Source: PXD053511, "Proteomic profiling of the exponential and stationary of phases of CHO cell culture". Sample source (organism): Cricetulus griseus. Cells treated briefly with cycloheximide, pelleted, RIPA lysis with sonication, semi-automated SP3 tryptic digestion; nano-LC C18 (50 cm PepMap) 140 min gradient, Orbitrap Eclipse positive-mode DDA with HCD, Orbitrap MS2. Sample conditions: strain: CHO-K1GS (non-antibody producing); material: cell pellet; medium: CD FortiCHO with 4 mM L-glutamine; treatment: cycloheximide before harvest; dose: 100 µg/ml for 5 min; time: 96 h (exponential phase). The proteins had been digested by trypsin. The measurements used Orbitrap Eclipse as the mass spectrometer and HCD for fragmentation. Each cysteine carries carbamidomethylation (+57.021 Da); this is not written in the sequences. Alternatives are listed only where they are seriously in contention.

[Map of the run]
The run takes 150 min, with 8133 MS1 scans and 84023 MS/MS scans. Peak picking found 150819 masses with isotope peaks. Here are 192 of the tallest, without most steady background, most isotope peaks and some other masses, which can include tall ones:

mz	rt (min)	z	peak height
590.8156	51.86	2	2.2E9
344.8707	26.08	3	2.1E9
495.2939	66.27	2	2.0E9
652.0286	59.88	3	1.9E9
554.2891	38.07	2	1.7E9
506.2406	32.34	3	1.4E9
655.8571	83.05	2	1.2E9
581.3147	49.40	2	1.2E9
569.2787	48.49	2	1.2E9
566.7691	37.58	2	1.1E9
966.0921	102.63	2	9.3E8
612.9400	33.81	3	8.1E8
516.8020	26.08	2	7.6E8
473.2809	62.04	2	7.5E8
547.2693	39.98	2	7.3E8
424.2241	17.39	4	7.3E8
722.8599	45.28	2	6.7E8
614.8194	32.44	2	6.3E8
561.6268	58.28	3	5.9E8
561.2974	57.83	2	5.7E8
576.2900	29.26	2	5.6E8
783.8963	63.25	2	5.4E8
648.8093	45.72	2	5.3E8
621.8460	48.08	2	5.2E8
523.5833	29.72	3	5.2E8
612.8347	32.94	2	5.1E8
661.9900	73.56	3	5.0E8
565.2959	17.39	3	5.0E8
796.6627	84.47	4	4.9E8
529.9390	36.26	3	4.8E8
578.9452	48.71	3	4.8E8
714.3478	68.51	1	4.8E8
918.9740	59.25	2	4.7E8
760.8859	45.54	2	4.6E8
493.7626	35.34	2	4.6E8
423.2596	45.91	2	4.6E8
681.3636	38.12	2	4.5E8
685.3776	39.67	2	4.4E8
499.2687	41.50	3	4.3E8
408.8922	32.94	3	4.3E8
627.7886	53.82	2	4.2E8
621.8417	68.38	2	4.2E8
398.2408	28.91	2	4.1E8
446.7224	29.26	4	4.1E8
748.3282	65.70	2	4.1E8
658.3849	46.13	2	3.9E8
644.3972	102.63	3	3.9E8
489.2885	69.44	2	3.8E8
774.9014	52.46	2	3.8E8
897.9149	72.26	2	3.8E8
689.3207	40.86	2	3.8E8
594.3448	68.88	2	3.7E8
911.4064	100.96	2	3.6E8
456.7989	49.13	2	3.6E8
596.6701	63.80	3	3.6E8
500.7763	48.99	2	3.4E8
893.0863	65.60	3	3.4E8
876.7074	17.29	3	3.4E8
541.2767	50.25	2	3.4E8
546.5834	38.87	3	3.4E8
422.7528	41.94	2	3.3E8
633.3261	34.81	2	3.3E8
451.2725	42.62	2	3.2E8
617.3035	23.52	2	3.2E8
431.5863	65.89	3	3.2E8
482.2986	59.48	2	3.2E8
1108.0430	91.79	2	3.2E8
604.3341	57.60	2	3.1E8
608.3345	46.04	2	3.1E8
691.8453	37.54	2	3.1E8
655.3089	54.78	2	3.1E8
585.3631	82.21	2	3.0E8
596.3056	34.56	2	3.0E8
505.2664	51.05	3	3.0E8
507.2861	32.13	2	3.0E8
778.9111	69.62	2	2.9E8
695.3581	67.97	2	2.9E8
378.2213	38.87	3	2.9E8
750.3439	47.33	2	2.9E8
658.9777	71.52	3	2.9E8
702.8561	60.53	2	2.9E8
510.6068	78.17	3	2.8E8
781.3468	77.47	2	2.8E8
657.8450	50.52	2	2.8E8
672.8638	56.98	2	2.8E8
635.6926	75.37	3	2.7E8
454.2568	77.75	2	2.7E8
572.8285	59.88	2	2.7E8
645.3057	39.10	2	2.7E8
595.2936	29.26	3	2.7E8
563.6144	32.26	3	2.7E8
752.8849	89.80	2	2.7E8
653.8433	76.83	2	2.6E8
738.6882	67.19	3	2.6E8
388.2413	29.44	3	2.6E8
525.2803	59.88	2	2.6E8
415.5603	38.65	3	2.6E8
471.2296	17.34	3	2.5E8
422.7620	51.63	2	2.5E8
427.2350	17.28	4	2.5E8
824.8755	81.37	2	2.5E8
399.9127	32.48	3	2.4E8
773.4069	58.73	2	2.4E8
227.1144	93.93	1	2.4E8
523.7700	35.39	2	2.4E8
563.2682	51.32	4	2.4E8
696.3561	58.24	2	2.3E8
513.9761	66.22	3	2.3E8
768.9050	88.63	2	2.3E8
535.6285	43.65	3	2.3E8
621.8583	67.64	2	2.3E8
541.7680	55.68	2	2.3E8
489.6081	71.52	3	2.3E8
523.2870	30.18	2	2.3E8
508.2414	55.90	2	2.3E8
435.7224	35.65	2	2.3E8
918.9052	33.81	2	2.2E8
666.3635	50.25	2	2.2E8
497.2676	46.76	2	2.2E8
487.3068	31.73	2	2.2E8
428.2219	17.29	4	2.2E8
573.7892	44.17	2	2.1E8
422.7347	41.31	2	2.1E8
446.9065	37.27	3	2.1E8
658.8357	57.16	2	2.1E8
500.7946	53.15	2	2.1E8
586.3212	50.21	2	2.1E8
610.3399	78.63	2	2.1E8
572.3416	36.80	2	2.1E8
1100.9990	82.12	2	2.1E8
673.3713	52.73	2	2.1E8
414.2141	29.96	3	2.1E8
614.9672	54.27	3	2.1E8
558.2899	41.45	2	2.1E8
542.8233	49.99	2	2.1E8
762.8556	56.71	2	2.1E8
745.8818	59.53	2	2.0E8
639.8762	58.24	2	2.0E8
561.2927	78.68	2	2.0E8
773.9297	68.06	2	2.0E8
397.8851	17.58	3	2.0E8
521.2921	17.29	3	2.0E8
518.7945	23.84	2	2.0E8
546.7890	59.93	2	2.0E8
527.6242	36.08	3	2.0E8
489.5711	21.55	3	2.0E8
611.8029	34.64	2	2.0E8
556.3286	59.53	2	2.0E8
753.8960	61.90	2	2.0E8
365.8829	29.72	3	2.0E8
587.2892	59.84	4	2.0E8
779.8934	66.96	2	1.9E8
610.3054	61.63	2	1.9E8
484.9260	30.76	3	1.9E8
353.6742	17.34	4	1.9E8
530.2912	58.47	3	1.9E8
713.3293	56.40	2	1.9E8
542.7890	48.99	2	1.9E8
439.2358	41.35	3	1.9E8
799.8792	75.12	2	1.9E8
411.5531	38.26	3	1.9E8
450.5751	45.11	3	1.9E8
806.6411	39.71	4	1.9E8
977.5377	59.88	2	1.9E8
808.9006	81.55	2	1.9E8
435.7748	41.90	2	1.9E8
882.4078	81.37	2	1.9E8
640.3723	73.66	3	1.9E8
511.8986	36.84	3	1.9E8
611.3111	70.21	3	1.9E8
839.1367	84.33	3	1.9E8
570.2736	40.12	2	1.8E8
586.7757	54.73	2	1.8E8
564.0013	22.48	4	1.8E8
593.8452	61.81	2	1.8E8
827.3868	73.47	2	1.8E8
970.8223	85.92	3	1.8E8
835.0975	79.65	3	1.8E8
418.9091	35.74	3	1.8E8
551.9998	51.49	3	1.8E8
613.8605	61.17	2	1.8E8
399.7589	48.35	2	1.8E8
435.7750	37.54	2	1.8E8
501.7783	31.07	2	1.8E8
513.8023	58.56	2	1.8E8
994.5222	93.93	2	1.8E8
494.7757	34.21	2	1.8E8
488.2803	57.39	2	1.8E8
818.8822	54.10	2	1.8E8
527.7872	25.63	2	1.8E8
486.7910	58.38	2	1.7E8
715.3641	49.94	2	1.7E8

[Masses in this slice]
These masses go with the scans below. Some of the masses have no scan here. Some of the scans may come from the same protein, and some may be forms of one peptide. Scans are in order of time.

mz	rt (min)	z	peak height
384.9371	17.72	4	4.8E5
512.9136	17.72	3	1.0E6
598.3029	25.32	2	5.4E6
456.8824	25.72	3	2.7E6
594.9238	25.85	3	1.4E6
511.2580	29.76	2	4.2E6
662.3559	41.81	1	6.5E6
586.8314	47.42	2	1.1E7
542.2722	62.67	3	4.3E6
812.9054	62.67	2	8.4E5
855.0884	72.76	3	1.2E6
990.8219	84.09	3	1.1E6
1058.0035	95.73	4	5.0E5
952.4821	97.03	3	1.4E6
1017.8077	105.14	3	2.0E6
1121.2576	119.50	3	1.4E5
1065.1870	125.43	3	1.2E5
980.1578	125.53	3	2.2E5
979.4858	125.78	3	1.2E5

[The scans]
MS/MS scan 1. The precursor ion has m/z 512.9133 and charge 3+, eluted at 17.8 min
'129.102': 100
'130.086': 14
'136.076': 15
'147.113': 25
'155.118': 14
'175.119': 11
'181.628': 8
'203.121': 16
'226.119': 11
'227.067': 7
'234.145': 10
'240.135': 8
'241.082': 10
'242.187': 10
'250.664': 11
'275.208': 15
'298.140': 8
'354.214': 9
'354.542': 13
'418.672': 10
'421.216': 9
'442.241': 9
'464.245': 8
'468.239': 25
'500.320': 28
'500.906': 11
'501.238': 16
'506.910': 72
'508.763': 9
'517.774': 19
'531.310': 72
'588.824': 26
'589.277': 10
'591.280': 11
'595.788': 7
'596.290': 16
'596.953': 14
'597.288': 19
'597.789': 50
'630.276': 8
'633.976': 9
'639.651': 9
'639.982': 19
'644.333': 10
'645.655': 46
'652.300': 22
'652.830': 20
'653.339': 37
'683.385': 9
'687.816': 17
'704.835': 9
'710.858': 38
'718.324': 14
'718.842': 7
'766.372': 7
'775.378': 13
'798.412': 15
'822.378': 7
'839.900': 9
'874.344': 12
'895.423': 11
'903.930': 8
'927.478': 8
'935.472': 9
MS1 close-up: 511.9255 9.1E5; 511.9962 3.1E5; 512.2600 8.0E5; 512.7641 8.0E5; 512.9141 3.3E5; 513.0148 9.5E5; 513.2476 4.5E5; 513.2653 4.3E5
Possible peptides:
* QDVCVHDLQAHSK, 0.99
Source protein: F-box-like/WD repeat-containing protein TBL1X (H671_xg20387, A0A061HY04)
Peak annotations: 129.102 = y1-H2O | 130.086 = y1-NH3 | 147.113 = y1 | 227.067 = b2-NH3 | 234.145 = y2 | 418.672 = b7-H2O^2+ | 442.241 = y4 | 468.239 = y8^2+ | 506.910 = precursor-H2O^3+ | 517.774 = y9^2+ | 589.277 = y10-NH3^2+ | 597.789 = y10^2+ | 652.300 = b11^2+ | 683.385 = y6 | 704.835 = y12^2+ | 798.412 = y7 | 935.472 = y8

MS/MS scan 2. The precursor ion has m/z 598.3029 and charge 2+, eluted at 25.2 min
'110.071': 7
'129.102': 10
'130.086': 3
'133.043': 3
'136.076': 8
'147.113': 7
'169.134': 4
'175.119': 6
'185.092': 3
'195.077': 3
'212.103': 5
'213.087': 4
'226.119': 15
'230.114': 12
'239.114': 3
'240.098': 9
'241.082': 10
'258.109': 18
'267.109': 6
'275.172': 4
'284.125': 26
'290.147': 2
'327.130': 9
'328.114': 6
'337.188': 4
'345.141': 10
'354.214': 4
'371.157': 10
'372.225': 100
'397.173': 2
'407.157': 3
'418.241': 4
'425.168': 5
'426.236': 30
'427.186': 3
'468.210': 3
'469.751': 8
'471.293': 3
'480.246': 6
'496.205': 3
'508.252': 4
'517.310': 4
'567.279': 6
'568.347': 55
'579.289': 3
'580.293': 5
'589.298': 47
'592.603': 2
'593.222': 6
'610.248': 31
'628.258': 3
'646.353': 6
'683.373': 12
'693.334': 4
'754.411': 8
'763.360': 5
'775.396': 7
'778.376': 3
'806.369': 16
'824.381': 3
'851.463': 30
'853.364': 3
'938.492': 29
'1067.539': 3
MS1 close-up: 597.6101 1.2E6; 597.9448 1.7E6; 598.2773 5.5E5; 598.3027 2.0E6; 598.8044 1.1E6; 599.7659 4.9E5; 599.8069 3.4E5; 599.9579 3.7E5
Possible peptides:
* QESPADPVPQK, 0.99
Source protein: ATP-dependent RNA helicase DDX54 (Ddx54, A0A9J7FYM8)
Peak annotations: 129.102 = y1-H2O | 130.086 = y1-NH3 | 147.113 = y1 | 185.092 = int(SP) | 213.087 = int(DP) | 226.119 = int(PQ) | 230.114 = a2 | 240.098 = b2-H2O | 241.082 = b2-NH3 | 258.109 = b2 | 275.172 = y2 | 284.125 = int(PAD) | 327.130 = b3-H2O | 328.114 = b3-NH3 | 345.141 = b3 | 354.214 = y3-H2O | 371.157 = int(SPAD) | 372.225 = y3 | 425.168 = b4-NH3 | 426.236 = y8^2+ | 469.751 = y9^2+ | 471.293 = y4 | 480.246 = int(PADPV) | 496.205 = b5-NH3 | 568.347 = y5 | 589.298 = precursor-H2O^2+ | 610.248 = b6-H2O | 628.258 = b6 | 683.373 = y6 | 754.411 = y7 | 806.369 = b8-H2O | 824.381 = b8 | 851.463 = y8 | 938.492 = y9 | 1067.539 = y10
Looks chimeric with: HELQANCYEEVKDR, 3+, precursor 597.61. Ions: 175.119 = y1 | 267.109 = b2 | 290.147 = y2 | 418.241 = y3 | 508.252 = b4 | 517.310 = y4 | 579.289 = b5 | 646.353 = y5 | 693.334 = b6 | 775.396 = y6 | 853.364 = b7

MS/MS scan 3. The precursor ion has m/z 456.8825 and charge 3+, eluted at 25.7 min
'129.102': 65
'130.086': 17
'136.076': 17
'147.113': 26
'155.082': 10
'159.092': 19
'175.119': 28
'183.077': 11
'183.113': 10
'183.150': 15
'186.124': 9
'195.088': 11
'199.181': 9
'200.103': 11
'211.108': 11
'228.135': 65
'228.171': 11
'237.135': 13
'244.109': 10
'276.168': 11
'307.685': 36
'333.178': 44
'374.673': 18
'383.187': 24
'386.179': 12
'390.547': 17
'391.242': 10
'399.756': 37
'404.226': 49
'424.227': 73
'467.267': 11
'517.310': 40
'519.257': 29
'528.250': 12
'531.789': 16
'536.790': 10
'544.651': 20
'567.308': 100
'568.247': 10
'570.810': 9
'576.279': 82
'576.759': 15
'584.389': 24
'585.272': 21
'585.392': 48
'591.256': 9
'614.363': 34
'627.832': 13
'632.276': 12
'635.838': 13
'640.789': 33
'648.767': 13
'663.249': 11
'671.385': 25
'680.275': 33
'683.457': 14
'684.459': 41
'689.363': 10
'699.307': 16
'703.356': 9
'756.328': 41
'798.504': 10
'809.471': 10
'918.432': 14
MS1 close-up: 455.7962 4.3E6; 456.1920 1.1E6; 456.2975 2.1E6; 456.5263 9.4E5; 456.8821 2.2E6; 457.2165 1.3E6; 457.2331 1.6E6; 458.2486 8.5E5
Possible peptides:
* AQNHDNLGWGEK, 0.99
Source protein: Iron-sulfur clusters transporter ABCB7, mitochondrial (Abcb7, A0A8C2MFD7)
Peak annotations: 129.102 = y1-H2O | 130.086 = y1-NH3 | 147.113 = y1 | 159.092 = W immonium | 183.077 = b2-NH3 | 200.103 = b2 | 333.178 = y3 | 519.257 = y4 | 528.250 = y9^2+ | 576.279 = y5 | 576.759 = y10-NH3^2+ | 585.272 = y10^2+ | 640.789 = y11-NH3^2+ | 663.249 = b6-NH3 | 680.275 = b6 | 689.363 = y6 | 918.432 = y8

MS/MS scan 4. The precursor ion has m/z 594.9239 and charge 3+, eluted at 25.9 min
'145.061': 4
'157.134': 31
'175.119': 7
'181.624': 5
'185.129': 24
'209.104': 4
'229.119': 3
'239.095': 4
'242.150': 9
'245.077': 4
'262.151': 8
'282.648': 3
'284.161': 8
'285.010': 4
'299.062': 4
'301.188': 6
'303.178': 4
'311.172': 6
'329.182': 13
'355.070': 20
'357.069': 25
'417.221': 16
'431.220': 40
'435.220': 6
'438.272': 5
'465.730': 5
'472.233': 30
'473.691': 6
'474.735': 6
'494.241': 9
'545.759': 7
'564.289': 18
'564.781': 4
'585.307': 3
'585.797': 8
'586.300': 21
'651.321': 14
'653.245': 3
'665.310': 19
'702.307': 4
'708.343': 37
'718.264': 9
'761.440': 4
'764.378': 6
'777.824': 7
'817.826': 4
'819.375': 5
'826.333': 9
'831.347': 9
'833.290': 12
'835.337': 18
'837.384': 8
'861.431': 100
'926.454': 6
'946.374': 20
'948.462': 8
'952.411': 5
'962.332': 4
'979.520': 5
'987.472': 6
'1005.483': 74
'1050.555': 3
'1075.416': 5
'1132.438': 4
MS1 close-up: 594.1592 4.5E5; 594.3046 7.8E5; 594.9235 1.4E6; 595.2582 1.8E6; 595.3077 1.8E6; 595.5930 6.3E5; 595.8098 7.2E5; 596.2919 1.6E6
Possible peptides:
* IDDRDSEDEGSFNQR, 0.99
Source protein: ATP-dependent RNA helicase DDX54 (Ddx54, A0A9J7FYM8)
Peak annotations: 175.119 = y1 | 229.119 = b2 | 282.648 = y4^2+ | 303.178 = y2 | 417.221 = y3 | 473.691 = b8^2+ | 564.289 = y4 | 651.321 = y5 | 702.307 = b6 | 708.343 = y6 | 777.824 = y13^2+ | 819.375 = y7-H2O | 826.333 = y14-H2O^2+ | 831.347 = b7 | 835.337 = y14^2+ | 837.384 = y7 | 946.374 = b8 | 952.411 = y8 | 1075.416 = b9 | 1132.438 = b10
Looks chimeric with: ALGSPVTESNSK, 2+, precursor 595.31. Ions: 185.129 = b2 | 242.150 = b3 | 329.182 = b4 | 435.220 = y4 | 665.310 = y6 | 764.378 = y7 | 861.431 = y8 | 948.462 = y9 | 1005.483 = y10

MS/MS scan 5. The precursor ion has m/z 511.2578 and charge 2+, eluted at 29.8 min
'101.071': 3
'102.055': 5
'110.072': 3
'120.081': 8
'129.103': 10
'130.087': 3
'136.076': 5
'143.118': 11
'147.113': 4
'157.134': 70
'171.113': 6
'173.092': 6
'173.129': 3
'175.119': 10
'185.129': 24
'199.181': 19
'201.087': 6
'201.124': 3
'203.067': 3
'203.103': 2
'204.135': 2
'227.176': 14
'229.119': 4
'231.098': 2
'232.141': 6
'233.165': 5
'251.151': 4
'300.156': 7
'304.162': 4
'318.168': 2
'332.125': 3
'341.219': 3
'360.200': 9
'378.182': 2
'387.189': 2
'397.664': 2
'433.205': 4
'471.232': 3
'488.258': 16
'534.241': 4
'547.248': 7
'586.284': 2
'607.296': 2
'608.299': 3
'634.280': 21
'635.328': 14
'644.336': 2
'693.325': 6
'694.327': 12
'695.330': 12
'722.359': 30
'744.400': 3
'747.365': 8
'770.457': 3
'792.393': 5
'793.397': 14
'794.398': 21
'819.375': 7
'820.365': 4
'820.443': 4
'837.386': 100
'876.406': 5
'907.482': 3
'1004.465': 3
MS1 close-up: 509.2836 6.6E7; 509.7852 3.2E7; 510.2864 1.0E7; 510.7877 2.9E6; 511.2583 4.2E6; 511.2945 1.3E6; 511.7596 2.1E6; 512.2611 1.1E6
Possible peptides:
* AIDSFQQGR, 0.99
Source protein: ATP-dependent RNA helicase DDX54 (Ddx54, A0A9J7FYM8)
Peak annotations: 101.071 = Q immonium | 120.081 = F immonium | 157.134 = a2 | 175.119 = y1 | 185.129 = b2 | 201.124 = int(ID-CO) | 203.067 = int(DS) | 229.119 = int(ID) | 232.141 = y2 | 300.156 = b3 | 318.168 = y5^2+ | 360.200 = y3 | 387.189 = b4 | 471.232 = y4-NH3 | 488.258 = y4 | 635.328 = y5 | 722.359 = y6 | 819.375 = y7-H2O | 820.365 = y7-NH3 | 837.386 = y7
Looks chimeric with: AVTEQGAELSNEER, 3+, precursor 511.58. Ions: 171.113 = b2 | 304.162 = y2 | 433.205 = y3 | 547.248 = y4 | 586.284 = b6 | 634.280 = y5 | 747.365 = y6 | 876.406 = y7 | 1004.465 = y9

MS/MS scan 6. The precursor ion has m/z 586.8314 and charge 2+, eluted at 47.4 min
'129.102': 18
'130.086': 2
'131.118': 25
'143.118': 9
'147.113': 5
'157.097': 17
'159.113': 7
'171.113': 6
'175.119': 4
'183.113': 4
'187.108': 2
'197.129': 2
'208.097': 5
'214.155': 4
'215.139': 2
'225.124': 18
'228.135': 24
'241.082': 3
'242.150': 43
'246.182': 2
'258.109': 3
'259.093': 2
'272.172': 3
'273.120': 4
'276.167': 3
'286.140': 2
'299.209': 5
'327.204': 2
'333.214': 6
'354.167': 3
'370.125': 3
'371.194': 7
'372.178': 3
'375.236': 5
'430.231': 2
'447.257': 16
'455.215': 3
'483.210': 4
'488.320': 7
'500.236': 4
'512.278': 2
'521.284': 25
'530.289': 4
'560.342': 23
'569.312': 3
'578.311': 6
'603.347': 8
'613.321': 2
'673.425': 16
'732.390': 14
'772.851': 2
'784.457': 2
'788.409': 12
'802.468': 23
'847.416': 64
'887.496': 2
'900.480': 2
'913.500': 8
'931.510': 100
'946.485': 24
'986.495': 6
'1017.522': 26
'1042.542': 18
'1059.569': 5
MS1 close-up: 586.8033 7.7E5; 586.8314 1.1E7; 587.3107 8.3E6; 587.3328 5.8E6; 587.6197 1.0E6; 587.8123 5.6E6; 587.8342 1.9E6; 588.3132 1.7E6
Possible peptides:
* LQEEIINSVK, 0.99
Source protein: Iron-sulfur clusters transporter ABCB7, mitochondrial (Abcb7, A0A8C2MFD7)
Peak annotations: 129.102 = y1-H2O | 130.086 = y1-NH3 | 147.113 = y1 | 159.113 = int(SV-CO) | 187.108 = int(SV) | 214.155 = a2 | 225.124 = b2-NH3 | 241.082 = int(EE-H2O) | 242.150 = b2 | 246.182 = y2 | 258.109 = int(QE) | 259.093 = int(EE) | 333.214 = y3 | 354.167 = b3-NH3 | 371.194 = b3 | 372.178 = int(EEI) | 430.231 = y4-NH3 | 447.257 = y4 | 483.210 = b4-NH3 | 500.236 = b4 | 521.284 = y9-H2O^2+ | 530.289 = y9^2+ | 560.342 = y5 | 613.321 = b5 | 673.425 = y6 | 784.457 = y7-H2O | 802.468 = y7 | 913.500 = y8-H2O | 931.510 = y8 | 1042.542 = y9-NH3 | 1059.569 = y9
Looks chimeric with: GVAVDEDIVTR, 2+, precursor 587.31. Ions: 157.097 = b2 | 175.119 = y1 | 228.135 = b3 | 276.167 = y2 | 327.204 = b4 | 375.236 = y3 | 488.320 = y4 | 603.347 = y5 | 732.390 = y6 | 847.416 = y7 | 946.485 = y8 | 1017.522 = y9

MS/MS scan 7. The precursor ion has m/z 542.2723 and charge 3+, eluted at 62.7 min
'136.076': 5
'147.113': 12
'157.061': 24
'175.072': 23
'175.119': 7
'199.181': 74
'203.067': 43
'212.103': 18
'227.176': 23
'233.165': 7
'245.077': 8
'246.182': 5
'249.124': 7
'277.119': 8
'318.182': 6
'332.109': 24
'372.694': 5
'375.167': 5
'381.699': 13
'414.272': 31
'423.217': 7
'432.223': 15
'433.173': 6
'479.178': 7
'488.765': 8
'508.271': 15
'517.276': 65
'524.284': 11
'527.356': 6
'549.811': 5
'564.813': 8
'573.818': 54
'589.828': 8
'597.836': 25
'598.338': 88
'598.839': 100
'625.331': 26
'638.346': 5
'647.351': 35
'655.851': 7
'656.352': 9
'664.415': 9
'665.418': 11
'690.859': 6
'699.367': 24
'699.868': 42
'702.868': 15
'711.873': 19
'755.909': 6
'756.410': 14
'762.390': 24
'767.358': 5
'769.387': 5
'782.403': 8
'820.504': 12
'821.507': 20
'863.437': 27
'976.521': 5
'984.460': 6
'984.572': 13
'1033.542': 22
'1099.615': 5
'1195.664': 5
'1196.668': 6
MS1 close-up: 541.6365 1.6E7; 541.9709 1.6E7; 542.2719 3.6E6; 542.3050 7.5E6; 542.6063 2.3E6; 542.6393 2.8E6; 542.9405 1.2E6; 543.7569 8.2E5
Possible peptides:
* SDEFLGLTHTYSVR, 0.99
Source protein: Transmembrane 9 superfamily member (Tm9sf1, G3HDD7)
Peak annotations: 136.076 = Y immonium | 175.072 = a2 | 175.119 = y1 | 203.067 = b2 | 245.077 = int(DE) | 249.124 = int(EF-CO) | 277.119 = int(EF) | 318.182 = int(FLG) | 332.109 = b3 | 372.694 = y6-H2O^2+ | 381.699 = y6^2+ | 423.217 = y7-H2O^2+ | 432.223 = y7^2+ | 479.178 = b4 | 488.765 = y8^2+ | 508.271 = y9-H2O^2+ | 517.276 = y9^2+ | 524.284 = y4 | 564.813 = y10-H2O^2+ | 573.818 = y10^2+ | 625.331 = y5 | 638.346 = y11-H2O^2+ | 647.351 = y11^2+ | 702.868 = y12-H2O^2+ | 711.873 = y12^2+ | 762.390 = y6 | 769.387 = y13^2+ | 863.437 = y7 | 976.521 = y8 | 1033.542 = y9

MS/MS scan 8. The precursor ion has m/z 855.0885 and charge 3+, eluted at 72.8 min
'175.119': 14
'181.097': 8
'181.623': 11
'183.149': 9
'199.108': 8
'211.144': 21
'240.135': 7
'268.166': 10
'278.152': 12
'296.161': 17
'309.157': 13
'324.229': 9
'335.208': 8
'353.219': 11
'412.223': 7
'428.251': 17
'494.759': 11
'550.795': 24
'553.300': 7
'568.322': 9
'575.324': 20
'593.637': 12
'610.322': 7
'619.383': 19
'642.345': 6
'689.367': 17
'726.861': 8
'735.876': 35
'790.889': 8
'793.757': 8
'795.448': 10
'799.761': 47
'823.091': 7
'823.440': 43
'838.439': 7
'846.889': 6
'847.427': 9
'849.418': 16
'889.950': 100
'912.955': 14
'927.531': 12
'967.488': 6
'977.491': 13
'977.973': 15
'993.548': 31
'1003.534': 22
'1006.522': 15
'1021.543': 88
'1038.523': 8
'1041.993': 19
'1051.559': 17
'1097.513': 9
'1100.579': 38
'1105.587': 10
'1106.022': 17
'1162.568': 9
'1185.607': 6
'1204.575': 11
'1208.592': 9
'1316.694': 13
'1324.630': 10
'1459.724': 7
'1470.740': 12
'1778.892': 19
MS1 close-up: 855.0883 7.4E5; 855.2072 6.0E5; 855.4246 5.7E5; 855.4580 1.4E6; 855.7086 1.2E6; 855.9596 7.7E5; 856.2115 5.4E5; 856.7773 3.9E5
Possible peptides: not identified
Seems to contain ions of: SNRPIPSAPTPPTPLIPPNPPSHSNLYPTVMK, 4+, precursor 855.21. Ions: 278.152 = y2 | 568.322 = b5 | 575.324 = y5 | 823.440 = b8 | 1021.543 = b10 | 1316.694 = b13 | 1470.740 = y13 | 1778.892 = y16

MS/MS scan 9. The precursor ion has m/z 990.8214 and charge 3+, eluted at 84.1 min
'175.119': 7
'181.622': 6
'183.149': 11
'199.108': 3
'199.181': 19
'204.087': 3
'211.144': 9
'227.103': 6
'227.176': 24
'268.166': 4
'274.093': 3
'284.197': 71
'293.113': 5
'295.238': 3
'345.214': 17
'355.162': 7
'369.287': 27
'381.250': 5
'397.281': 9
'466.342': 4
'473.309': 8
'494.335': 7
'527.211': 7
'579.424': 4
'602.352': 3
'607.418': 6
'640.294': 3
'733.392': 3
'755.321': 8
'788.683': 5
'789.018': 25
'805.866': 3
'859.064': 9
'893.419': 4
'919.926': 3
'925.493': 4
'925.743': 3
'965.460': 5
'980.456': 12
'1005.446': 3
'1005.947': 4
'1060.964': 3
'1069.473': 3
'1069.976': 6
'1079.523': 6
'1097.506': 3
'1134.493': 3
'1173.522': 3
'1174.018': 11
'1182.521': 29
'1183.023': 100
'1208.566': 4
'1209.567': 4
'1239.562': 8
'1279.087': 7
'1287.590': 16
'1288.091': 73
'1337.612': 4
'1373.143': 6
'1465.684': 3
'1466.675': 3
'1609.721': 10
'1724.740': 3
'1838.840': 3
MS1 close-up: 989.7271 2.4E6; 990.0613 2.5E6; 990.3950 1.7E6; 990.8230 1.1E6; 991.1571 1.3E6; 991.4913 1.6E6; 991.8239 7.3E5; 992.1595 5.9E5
Possible peptides:
* LLGLPLPEQGDLDGSQEEVSCMEKPTK, 0.99
Source protein: Nucleolar protein 12 (Nol12, A0A9J7JHB1)
Peak annotations: 183.149 = int(LP-CO) | 199.108 = int(PT) | 199.181 = a2 | 211.144 = int(LP) | 227.103 = int(PE) | 227.176 = b2 | 268.166 = int(GLP) | 284.197 = b3 | 345.214 = y3 | 355.162 = int(PEQ) | 369.287 = a4 | 381.250 = int(LGLP) | 397.281 = b4 | 466.342 = a5 | 473.309 = y4 | 494.335 = b5 | 527.211 = int(PEQGD) | 579.424 = a6 | 602.352 = y5 | 607.418 = b6 | 640.294 = int(PEQGDL) | 733.392 = y6 | 893.419 = y7 | 980.456 = y8 | 1005.446 = y18^2+ | 1005.947 = y18^2+ M+1 | 1060.964 = y19-NH3^2+ | 1069.473 = y19^2+ | 1069.976 = y19^2+ M+1 | 1079.523 = y9 | 1173.522 = y21-H2O^2+ | 1174.018 = y21-NH3^2+ | 1182.521 = y21^2+ | 1208.566 = y10 | 1209.567 = y10 M+1 | 1279.087 = y23-NH3^2+ | 1287.590 = y23^2+ | 1337.612 = y11 | 1609.721 = y14 | 1724.740 = y15

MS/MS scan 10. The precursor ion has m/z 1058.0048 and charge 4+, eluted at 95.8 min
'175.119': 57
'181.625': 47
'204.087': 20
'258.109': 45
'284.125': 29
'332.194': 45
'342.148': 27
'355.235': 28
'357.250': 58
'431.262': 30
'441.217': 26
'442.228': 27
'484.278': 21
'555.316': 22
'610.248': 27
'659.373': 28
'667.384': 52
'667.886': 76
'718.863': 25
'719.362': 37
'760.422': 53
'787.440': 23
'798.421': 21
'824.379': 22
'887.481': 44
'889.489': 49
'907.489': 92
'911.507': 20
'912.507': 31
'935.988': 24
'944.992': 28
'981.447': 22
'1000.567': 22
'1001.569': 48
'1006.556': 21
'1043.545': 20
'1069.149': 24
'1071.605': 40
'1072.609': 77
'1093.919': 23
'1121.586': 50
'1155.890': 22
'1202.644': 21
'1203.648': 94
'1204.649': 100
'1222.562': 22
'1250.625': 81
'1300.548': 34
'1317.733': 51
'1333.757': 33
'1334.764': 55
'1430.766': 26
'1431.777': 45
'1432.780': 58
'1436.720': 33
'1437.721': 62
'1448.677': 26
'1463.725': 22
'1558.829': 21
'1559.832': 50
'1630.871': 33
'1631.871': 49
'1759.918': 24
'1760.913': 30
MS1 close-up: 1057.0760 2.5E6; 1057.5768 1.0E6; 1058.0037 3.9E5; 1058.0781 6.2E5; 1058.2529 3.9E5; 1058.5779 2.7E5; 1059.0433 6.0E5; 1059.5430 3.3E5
Possible peptides:
* QESPADPVPQKELPQKEEGEEDMAESVEDVFTEVVGQK as its M+1 isotope, 0.90
Source protein: ATP-dependent RNA helicase DDX54 (Ddx54, A0A9J7FYM8)
Peak annotations: 258.109 = b2 | 284.125 = int(PAD) | 332.194 = y3 | 431.262 = y4 | 610.248 = b6-H2O | 659.373 = y6 | 718.863 = y13^2+ | 719.362 = y13^2+ M+1 | 760.422 = y7 | 824.379 = b8 | 907.489 = y8 | 1006.556 = y9 | 1121.586 = y10 | 1222.562 = b22-NH3^2+ | 1250.625 = y11 | 1436.720 = y13 | 1437.721 = y13 M+1

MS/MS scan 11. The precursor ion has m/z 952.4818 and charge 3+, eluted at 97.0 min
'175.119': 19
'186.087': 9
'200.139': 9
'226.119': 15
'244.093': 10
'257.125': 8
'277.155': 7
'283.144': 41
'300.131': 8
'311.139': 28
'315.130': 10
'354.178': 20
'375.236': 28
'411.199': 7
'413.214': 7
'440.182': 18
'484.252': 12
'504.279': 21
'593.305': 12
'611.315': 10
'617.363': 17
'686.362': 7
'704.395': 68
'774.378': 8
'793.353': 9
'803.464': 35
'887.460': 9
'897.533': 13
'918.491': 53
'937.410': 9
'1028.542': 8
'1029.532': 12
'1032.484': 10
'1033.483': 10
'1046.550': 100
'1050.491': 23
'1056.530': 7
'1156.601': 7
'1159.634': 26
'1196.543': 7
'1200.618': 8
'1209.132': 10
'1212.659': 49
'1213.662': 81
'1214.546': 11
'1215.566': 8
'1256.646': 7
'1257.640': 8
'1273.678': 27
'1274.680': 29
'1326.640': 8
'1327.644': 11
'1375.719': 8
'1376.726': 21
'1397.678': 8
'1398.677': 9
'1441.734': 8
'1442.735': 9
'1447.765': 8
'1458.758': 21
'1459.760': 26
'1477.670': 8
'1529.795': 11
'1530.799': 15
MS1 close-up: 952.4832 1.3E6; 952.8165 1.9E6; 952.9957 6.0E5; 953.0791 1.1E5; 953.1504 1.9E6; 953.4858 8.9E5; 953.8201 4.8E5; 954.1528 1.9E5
Possible peptides:
* FYEPQQGSIYLAGQNIQDVSLESLR, 0.99
Source protein: Iron-sulfur clusters transporter ABCB7, mitochondrial (Abcb7, A0A8C2MFD7)
Peak annotations: 175.119 = y1 | 186.087 = int(QG) | 226.119 = int(PQ) | 244.093 = int(QD) | 257.125 = int(QQ) | 277.155 = int(IY) | 283.144 = a2 | 300.131 = int(GQN) | 311.139 = b2 | 354.178 = int(PQQ) | 375.236 = y3 | 411.199 = int(PQQG) | 413.214 = int(GQNI) | 440.182 = b3 | 484.252 = int(QNIQ) | 504.279 = y4 | 611.315 = int(PQQGSI) | 617.363 = y5 | 704.395 = y6 | 793.353 = b6 | 803.464 = y7 | 918.491 = y8 | 937.410 = b8 | 1028.542 = y9-H2O | 1029.532 = y9-NH3 | 1032.484 = b9-H2O | 1033.483 = b9-H2O M+1 | 1046.550 = y9 | 1050.491 = b9 | 1159.634 = y10 | 1256.646 = y11-NH3 | 1257.640 = y11-NH3 M+1 | 1273.678 = y11 | 1274.680 = y11 M+1 | 1326.640 = b11 | 1327.644 = b11 M+1 | 1397.678 = b12 | 1398.677 = b12 M+1 | 1441.734 = y13-NH3 | 1442.735 = y13-NH3 M+1 | 1458.758 = y13 | 1459.760 = y13 M+1 | 1529.795 = y14 | 1530.799 = y14 M+1

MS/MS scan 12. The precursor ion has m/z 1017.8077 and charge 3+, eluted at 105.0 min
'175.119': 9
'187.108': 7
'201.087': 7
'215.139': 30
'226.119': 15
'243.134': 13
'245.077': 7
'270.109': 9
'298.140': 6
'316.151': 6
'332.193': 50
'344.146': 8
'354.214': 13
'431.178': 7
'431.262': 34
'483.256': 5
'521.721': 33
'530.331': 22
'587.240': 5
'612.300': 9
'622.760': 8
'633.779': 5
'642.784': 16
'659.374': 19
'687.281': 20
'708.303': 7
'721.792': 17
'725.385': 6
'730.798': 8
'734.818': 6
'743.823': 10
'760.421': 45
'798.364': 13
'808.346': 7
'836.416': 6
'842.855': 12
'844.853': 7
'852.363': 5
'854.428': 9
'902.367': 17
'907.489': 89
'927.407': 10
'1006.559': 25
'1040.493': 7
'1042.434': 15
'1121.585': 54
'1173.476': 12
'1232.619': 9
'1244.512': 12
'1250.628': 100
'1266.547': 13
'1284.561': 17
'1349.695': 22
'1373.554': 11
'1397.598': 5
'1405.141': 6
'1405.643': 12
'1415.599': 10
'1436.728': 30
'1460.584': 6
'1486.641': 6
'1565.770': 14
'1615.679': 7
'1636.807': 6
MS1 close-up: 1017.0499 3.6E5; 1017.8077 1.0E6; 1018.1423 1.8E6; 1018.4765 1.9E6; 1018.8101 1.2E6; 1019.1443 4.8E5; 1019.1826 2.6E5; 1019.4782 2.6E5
Possible peptides:
* ELPQKEEGEEDMAESVEDVFTEVVGQK, 0.99
Source protein: ATP-dependent RNA helicase DDX54 (Ddx54, A0A9J7FYM8)
Peak annotations: 187.108 = int(SV) | 201.087 = int(AE) | 215.139 = a2 | 226.119 = int(PQ) | 243.134 = b2 | 245.077 = int(ED) | 298.140 = int(ESV-H2O) | 316.151 = int(ESV) | 332.193 = y3 | 344.146 = int(VED) | 354.214 = int(PQK) | 431.178 = int(SVED) | 431.262 = y4 | 483.256 = int(PQKE) | 530.331 = y5 | 612.300 = int(PQKEE) | 633.779 = b11-H2O^2+ | 642.784 = b11^2+ | 659.374 = y6 | 708.303 = b12^2+ | 725.385 = b6 | 734.818 = b13-H2O^2+ | 743.823 = b13^2+ | 760.421 = y7 | 808.346 = b14^2+ | 836.416 = b7-H2O | 842.855 = b15-H2O^2+ | 854.428 = b7 | 907.489 = y8 | 1006.559 = y9 | 1040.493 = b9 | 1121.585 = y10 | 1232.619 = y11-H2O | 1250.628 = y11 | 1266.547 = b11-H2O | 1284.561 = b11 | 1349.695 = y12 | 1397.598 = b12-H2O | 1405.141 = y25^2+ | 1405.643 = y25^2+ M+1 | 1415.599 = b12 | 1436.728 = y13 | 1486.641 = b13 | 1565.770 = y14 | 1615.679 = b14 | 1636.807 = y15

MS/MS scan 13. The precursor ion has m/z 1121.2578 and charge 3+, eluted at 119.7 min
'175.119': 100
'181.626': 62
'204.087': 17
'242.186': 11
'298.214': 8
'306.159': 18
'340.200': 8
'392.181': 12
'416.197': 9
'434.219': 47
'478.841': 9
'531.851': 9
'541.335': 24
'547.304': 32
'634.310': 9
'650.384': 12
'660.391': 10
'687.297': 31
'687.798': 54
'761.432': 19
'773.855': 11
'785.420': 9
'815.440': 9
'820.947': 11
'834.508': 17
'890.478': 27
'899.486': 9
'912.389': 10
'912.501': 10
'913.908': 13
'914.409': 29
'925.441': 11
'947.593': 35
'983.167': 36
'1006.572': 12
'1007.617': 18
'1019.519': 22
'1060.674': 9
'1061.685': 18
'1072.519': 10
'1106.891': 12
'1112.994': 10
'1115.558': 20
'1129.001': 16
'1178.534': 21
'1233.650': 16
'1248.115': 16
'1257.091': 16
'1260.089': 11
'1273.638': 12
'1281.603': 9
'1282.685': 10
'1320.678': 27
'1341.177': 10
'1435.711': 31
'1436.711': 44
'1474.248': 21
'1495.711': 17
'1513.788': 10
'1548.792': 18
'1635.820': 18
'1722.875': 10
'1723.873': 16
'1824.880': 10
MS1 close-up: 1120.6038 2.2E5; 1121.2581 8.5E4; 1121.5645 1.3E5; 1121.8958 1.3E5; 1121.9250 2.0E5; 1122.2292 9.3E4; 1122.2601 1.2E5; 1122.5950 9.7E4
Possible peptides:
* AILKDPPVILYDEATSSLDSITEETILGAMR, 0.99
Source protein: Iron-sulfur clusters transporter ABCB7, mitochondrial (Abcb7, A0A8C2MFD7)
Peak annotations: 175.119 = y1 | 242.186 = int(LK) | 298.214 = b3 | 306.159 = y2 | 392.181 = int(LYD) | 434.219 = y4 | 541.335 = b5 | 547.304 = y5 | 660.391 = y6 | 761.432 = y7 | 834.508 = b8 | 890.478 = y8 | 947.593 = b9 | 1019.519 = y9 | 1060.674 = b10 | 1233.650 = y11 | 1320.678 = y12 | 1435.711 = y13 | 1436.711 = y13 M+1 | 1548.792 = y14 | 1635.820 = y15

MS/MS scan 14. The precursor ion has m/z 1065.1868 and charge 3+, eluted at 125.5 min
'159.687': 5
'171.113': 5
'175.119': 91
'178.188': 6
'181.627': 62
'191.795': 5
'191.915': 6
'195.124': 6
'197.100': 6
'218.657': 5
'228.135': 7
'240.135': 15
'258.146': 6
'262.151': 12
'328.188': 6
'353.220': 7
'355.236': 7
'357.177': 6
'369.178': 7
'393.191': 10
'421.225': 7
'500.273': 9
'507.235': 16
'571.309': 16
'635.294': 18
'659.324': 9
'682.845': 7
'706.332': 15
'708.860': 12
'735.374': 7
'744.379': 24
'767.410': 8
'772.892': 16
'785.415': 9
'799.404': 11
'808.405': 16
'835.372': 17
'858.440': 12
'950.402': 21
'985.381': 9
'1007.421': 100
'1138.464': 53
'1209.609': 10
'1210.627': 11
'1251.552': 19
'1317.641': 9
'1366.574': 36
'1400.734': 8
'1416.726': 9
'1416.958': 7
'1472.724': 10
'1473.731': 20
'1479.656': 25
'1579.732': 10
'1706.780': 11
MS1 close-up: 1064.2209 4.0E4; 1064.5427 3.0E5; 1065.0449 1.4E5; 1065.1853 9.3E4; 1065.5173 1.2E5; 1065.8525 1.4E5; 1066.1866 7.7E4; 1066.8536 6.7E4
Possible peptides:
* GLSIGGTAGAFEQQVAGAVLDLMGDEAQNMSR, 0.99
Source protein: ATP-dependent RNA helicase DDX54 (Ddx54, A0A9J7FYM8)
Peak annotations: 171.113 = b2 | 175.119 = y1 | 197.100 = y3^2+ | 228.135 = int(QV) | 240.135 = b3-H2O | 258.146 = b3 | 262.151 = y2 | 328.188 = int(VLD) | 353.220 = b4-H2O | 393.191 = y3 | 507.235 = y4 | 635.294 = y5 | 706.332 = y6 | 767.410 = b10-H2O | 785.415 = b10 | 835.372 = y7 | 950.402 = y8 | 1007.421 = y9 | 1138.464 = y10 | 1251.552 = y11 | 1317.641 = b14 | 1366.574 = y12 | 1416.726 = b15 | 1479.656 = y13 | 1706.780 = y16

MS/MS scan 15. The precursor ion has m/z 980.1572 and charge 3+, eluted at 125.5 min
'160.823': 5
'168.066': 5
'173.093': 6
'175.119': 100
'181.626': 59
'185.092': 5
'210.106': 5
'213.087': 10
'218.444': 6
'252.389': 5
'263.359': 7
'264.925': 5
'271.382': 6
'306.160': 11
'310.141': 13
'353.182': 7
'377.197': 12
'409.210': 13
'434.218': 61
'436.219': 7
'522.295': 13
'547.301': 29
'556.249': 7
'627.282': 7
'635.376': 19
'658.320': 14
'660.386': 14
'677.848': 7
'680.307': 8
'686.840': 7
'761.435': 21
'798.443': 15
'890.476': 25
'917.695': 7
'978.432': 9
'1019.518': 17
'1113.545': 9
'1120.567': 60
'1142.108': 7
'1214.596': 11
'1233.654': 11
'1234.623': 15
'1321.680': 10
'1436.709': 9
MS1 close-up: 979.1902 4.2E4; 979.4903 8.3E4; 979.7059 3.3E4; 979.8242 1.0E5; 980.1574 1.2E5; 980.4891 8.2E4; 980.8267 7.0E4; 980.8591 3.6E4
Possible peptides:
* DPPVILYDEATSSLDSITEETILGAMR as its M+2 isotope, 0.99
Source protein: Iron-sulfur clusters transporter ABCB7, mitochondrial (Abcb7, A0A8C2MFD7)
Peak annotations: 173.093 = int(AT) | 175.119 = y1 | 185.092 = a2 | 213.087 = b2 | 306.160 = y2 | 310.141 = b3 | 377.197 = y3 | 409.210 = b4 | 434.218 = y4 | 522.295 = b5 | 547.301 = y5 | 635.376 = b6 | 660.386 = y6 | 761.435 = y7 | 798.443 = b7 | 890.476 = y8 | 1019.518 = y9 | 1113.545 = b10 | 1120.567 = y10 | 1214.596 = b11 | 1233.654 = y11

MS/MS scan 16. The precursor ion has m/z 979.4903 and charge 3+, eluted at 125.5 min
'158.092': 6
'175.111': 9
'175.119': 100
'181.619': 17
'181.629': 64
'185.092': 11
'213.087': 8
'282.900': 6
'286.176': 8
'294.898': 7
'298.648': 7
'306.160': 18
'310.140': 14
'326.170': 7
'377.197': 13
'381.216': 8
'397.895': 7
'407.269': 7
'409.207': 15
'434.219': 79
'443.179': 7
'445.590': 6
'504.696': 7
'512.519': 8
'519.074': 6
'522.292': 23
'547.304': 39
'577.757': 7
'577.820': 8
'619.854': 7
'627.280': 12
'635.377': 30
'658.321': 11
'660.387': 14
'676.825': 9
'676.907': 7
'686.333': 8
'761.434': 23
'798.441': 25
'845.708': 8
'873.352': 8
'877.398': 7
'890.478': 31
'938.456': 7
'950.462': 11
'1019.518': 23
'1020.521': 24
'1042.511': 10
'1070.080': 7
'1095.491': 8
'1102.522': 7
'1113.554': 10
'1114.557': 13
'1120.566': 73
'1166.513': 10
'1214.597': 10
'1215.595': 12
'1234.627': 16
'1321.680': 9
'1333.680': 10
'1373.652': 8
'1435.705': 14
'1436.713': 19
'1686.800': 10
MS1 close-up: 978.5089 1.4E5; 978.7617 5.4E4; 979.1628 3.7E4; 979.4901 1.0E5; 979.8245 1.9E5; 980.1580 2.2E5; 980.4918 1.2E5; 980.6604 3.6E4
Against scan 13, the neutral mass is about 425.30 Da lighter. Shared peaks include that scan's y2, y4, y5, y6, y7, y8, y9 and y13. Moved by the same mass: scan 13's b8 to 409.207 (b4 here), b9 to 522.292 (b5 here), b10 to 635.377 (b6 here).
Possible peptides:
* DPPVILYDEATSSLDSITEETILGAMR, 0.99
Source protein: Iron-sulfur clusters transporter ABCB7, mitochondrial (Abcb7, A0A8C2MFD7)
Peak annotations: 158.092 = y1-NH3 | 175.119 = y1 | 185.092 = a2 | 213.087 = b2 | 306.160 = y2 | 310.140 = b3 | 377.197 = y3 | 381.216 = a4 | 407.269 = int(PPVI) | 409.207 = b4 | 434.219 = y4 | 522.292 = b5 | 547.304 = y5 | 635.377 = b6 | 660.387 = y6 | 761.434 = y7 | 798.441 = b7 | 890.478 = y8 | 1019.518 = y9 | 1020.521 = y9 M+1 | 1042.511 = b9 | 1113.554 = b10 | 1114.557 = b10 M+1 | 1120.566 = y10 | 1214.597 = b11 | 1215.595 = b11 M+1 | 1435.705 = y13 | 1436.713 = y13 M+1

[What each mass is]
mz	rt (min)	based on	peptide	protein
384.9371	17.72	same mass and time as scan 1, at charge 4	QDVCVHDLQAHSK	F-box-like/WD repeat-containing protein TBL1X (A0A061HY04)
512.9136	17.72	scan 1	QDVCVHDLQAHSK	F-box-like/WD repeat-containing protein TBL1X (A0A061HY04)
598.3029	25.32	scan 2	QESPADPVPQK	Ddx54
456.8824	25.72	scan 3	AQNHDNLGWGEK	Abcb7
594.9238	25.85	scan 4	IDDRDSEDEGSFNQR	Ddx54
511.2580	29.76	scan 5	AIDSFQQGR	Ddx54
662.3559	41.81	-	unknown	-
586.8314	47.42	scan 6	LQEEIINSVK	Abcb7
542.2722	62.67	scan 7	SDEFLGLTHTYSVR	Tm9sf1
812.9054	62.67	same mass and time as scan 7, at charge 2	SDEFLGLTHTYSVR	Tm9sf1
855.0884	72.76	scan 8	unknown	-
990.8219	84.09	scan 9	LLGLPLPEQGDLDGSQEEVSCMEKPTK	Nol12
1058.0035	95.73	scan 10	QESPADPVPQKELPQKEEGEEDMAESVEDVFTEVVGQK as its M+1 isotope	Ddx54
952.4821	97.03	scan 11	FYEPQQGSIYLAGQNIQDVSLESLR	Abcb7
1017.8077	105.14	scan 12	ELPQKEEGEEDMAESVEDVFTEVVGQK	Ddx54
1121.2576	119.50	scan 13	AILKDPPVILYDEATSSLDSITEETILGAMR	Abcb7
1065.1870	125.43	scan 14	GLSIGGTAGAFEQQVAGAVLDLMGDEAQNMSR	Ddx54
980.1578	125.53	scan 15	DPPVILYDEATSSLDSITEETILGAMR as its M+2 isotope	Abcb7
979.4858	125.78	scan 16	DPPVILYDEATSSLDSITEETILGAMR	Abcb7

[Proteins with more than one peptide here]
- Scans 2, 4, 5, 10, 12 and 14: 6 peptides of ATP-dependent RNA helicase DDX54 (Ddx54, A0A9J7FYM8). These scans cover residues 599-607, 611-648, 686-717 and 769-783 of its 877 residues.
- Scans 3, 6, 11, 13, 15 and 16: 5 peptides of Iron-sulfur clusters transporter ABCB7, mitochondrial (Abcb7, A0A8C2MFD7). These scans cover residues 521-545, 622-652, 712-723 and 736-745 of its 752 residues.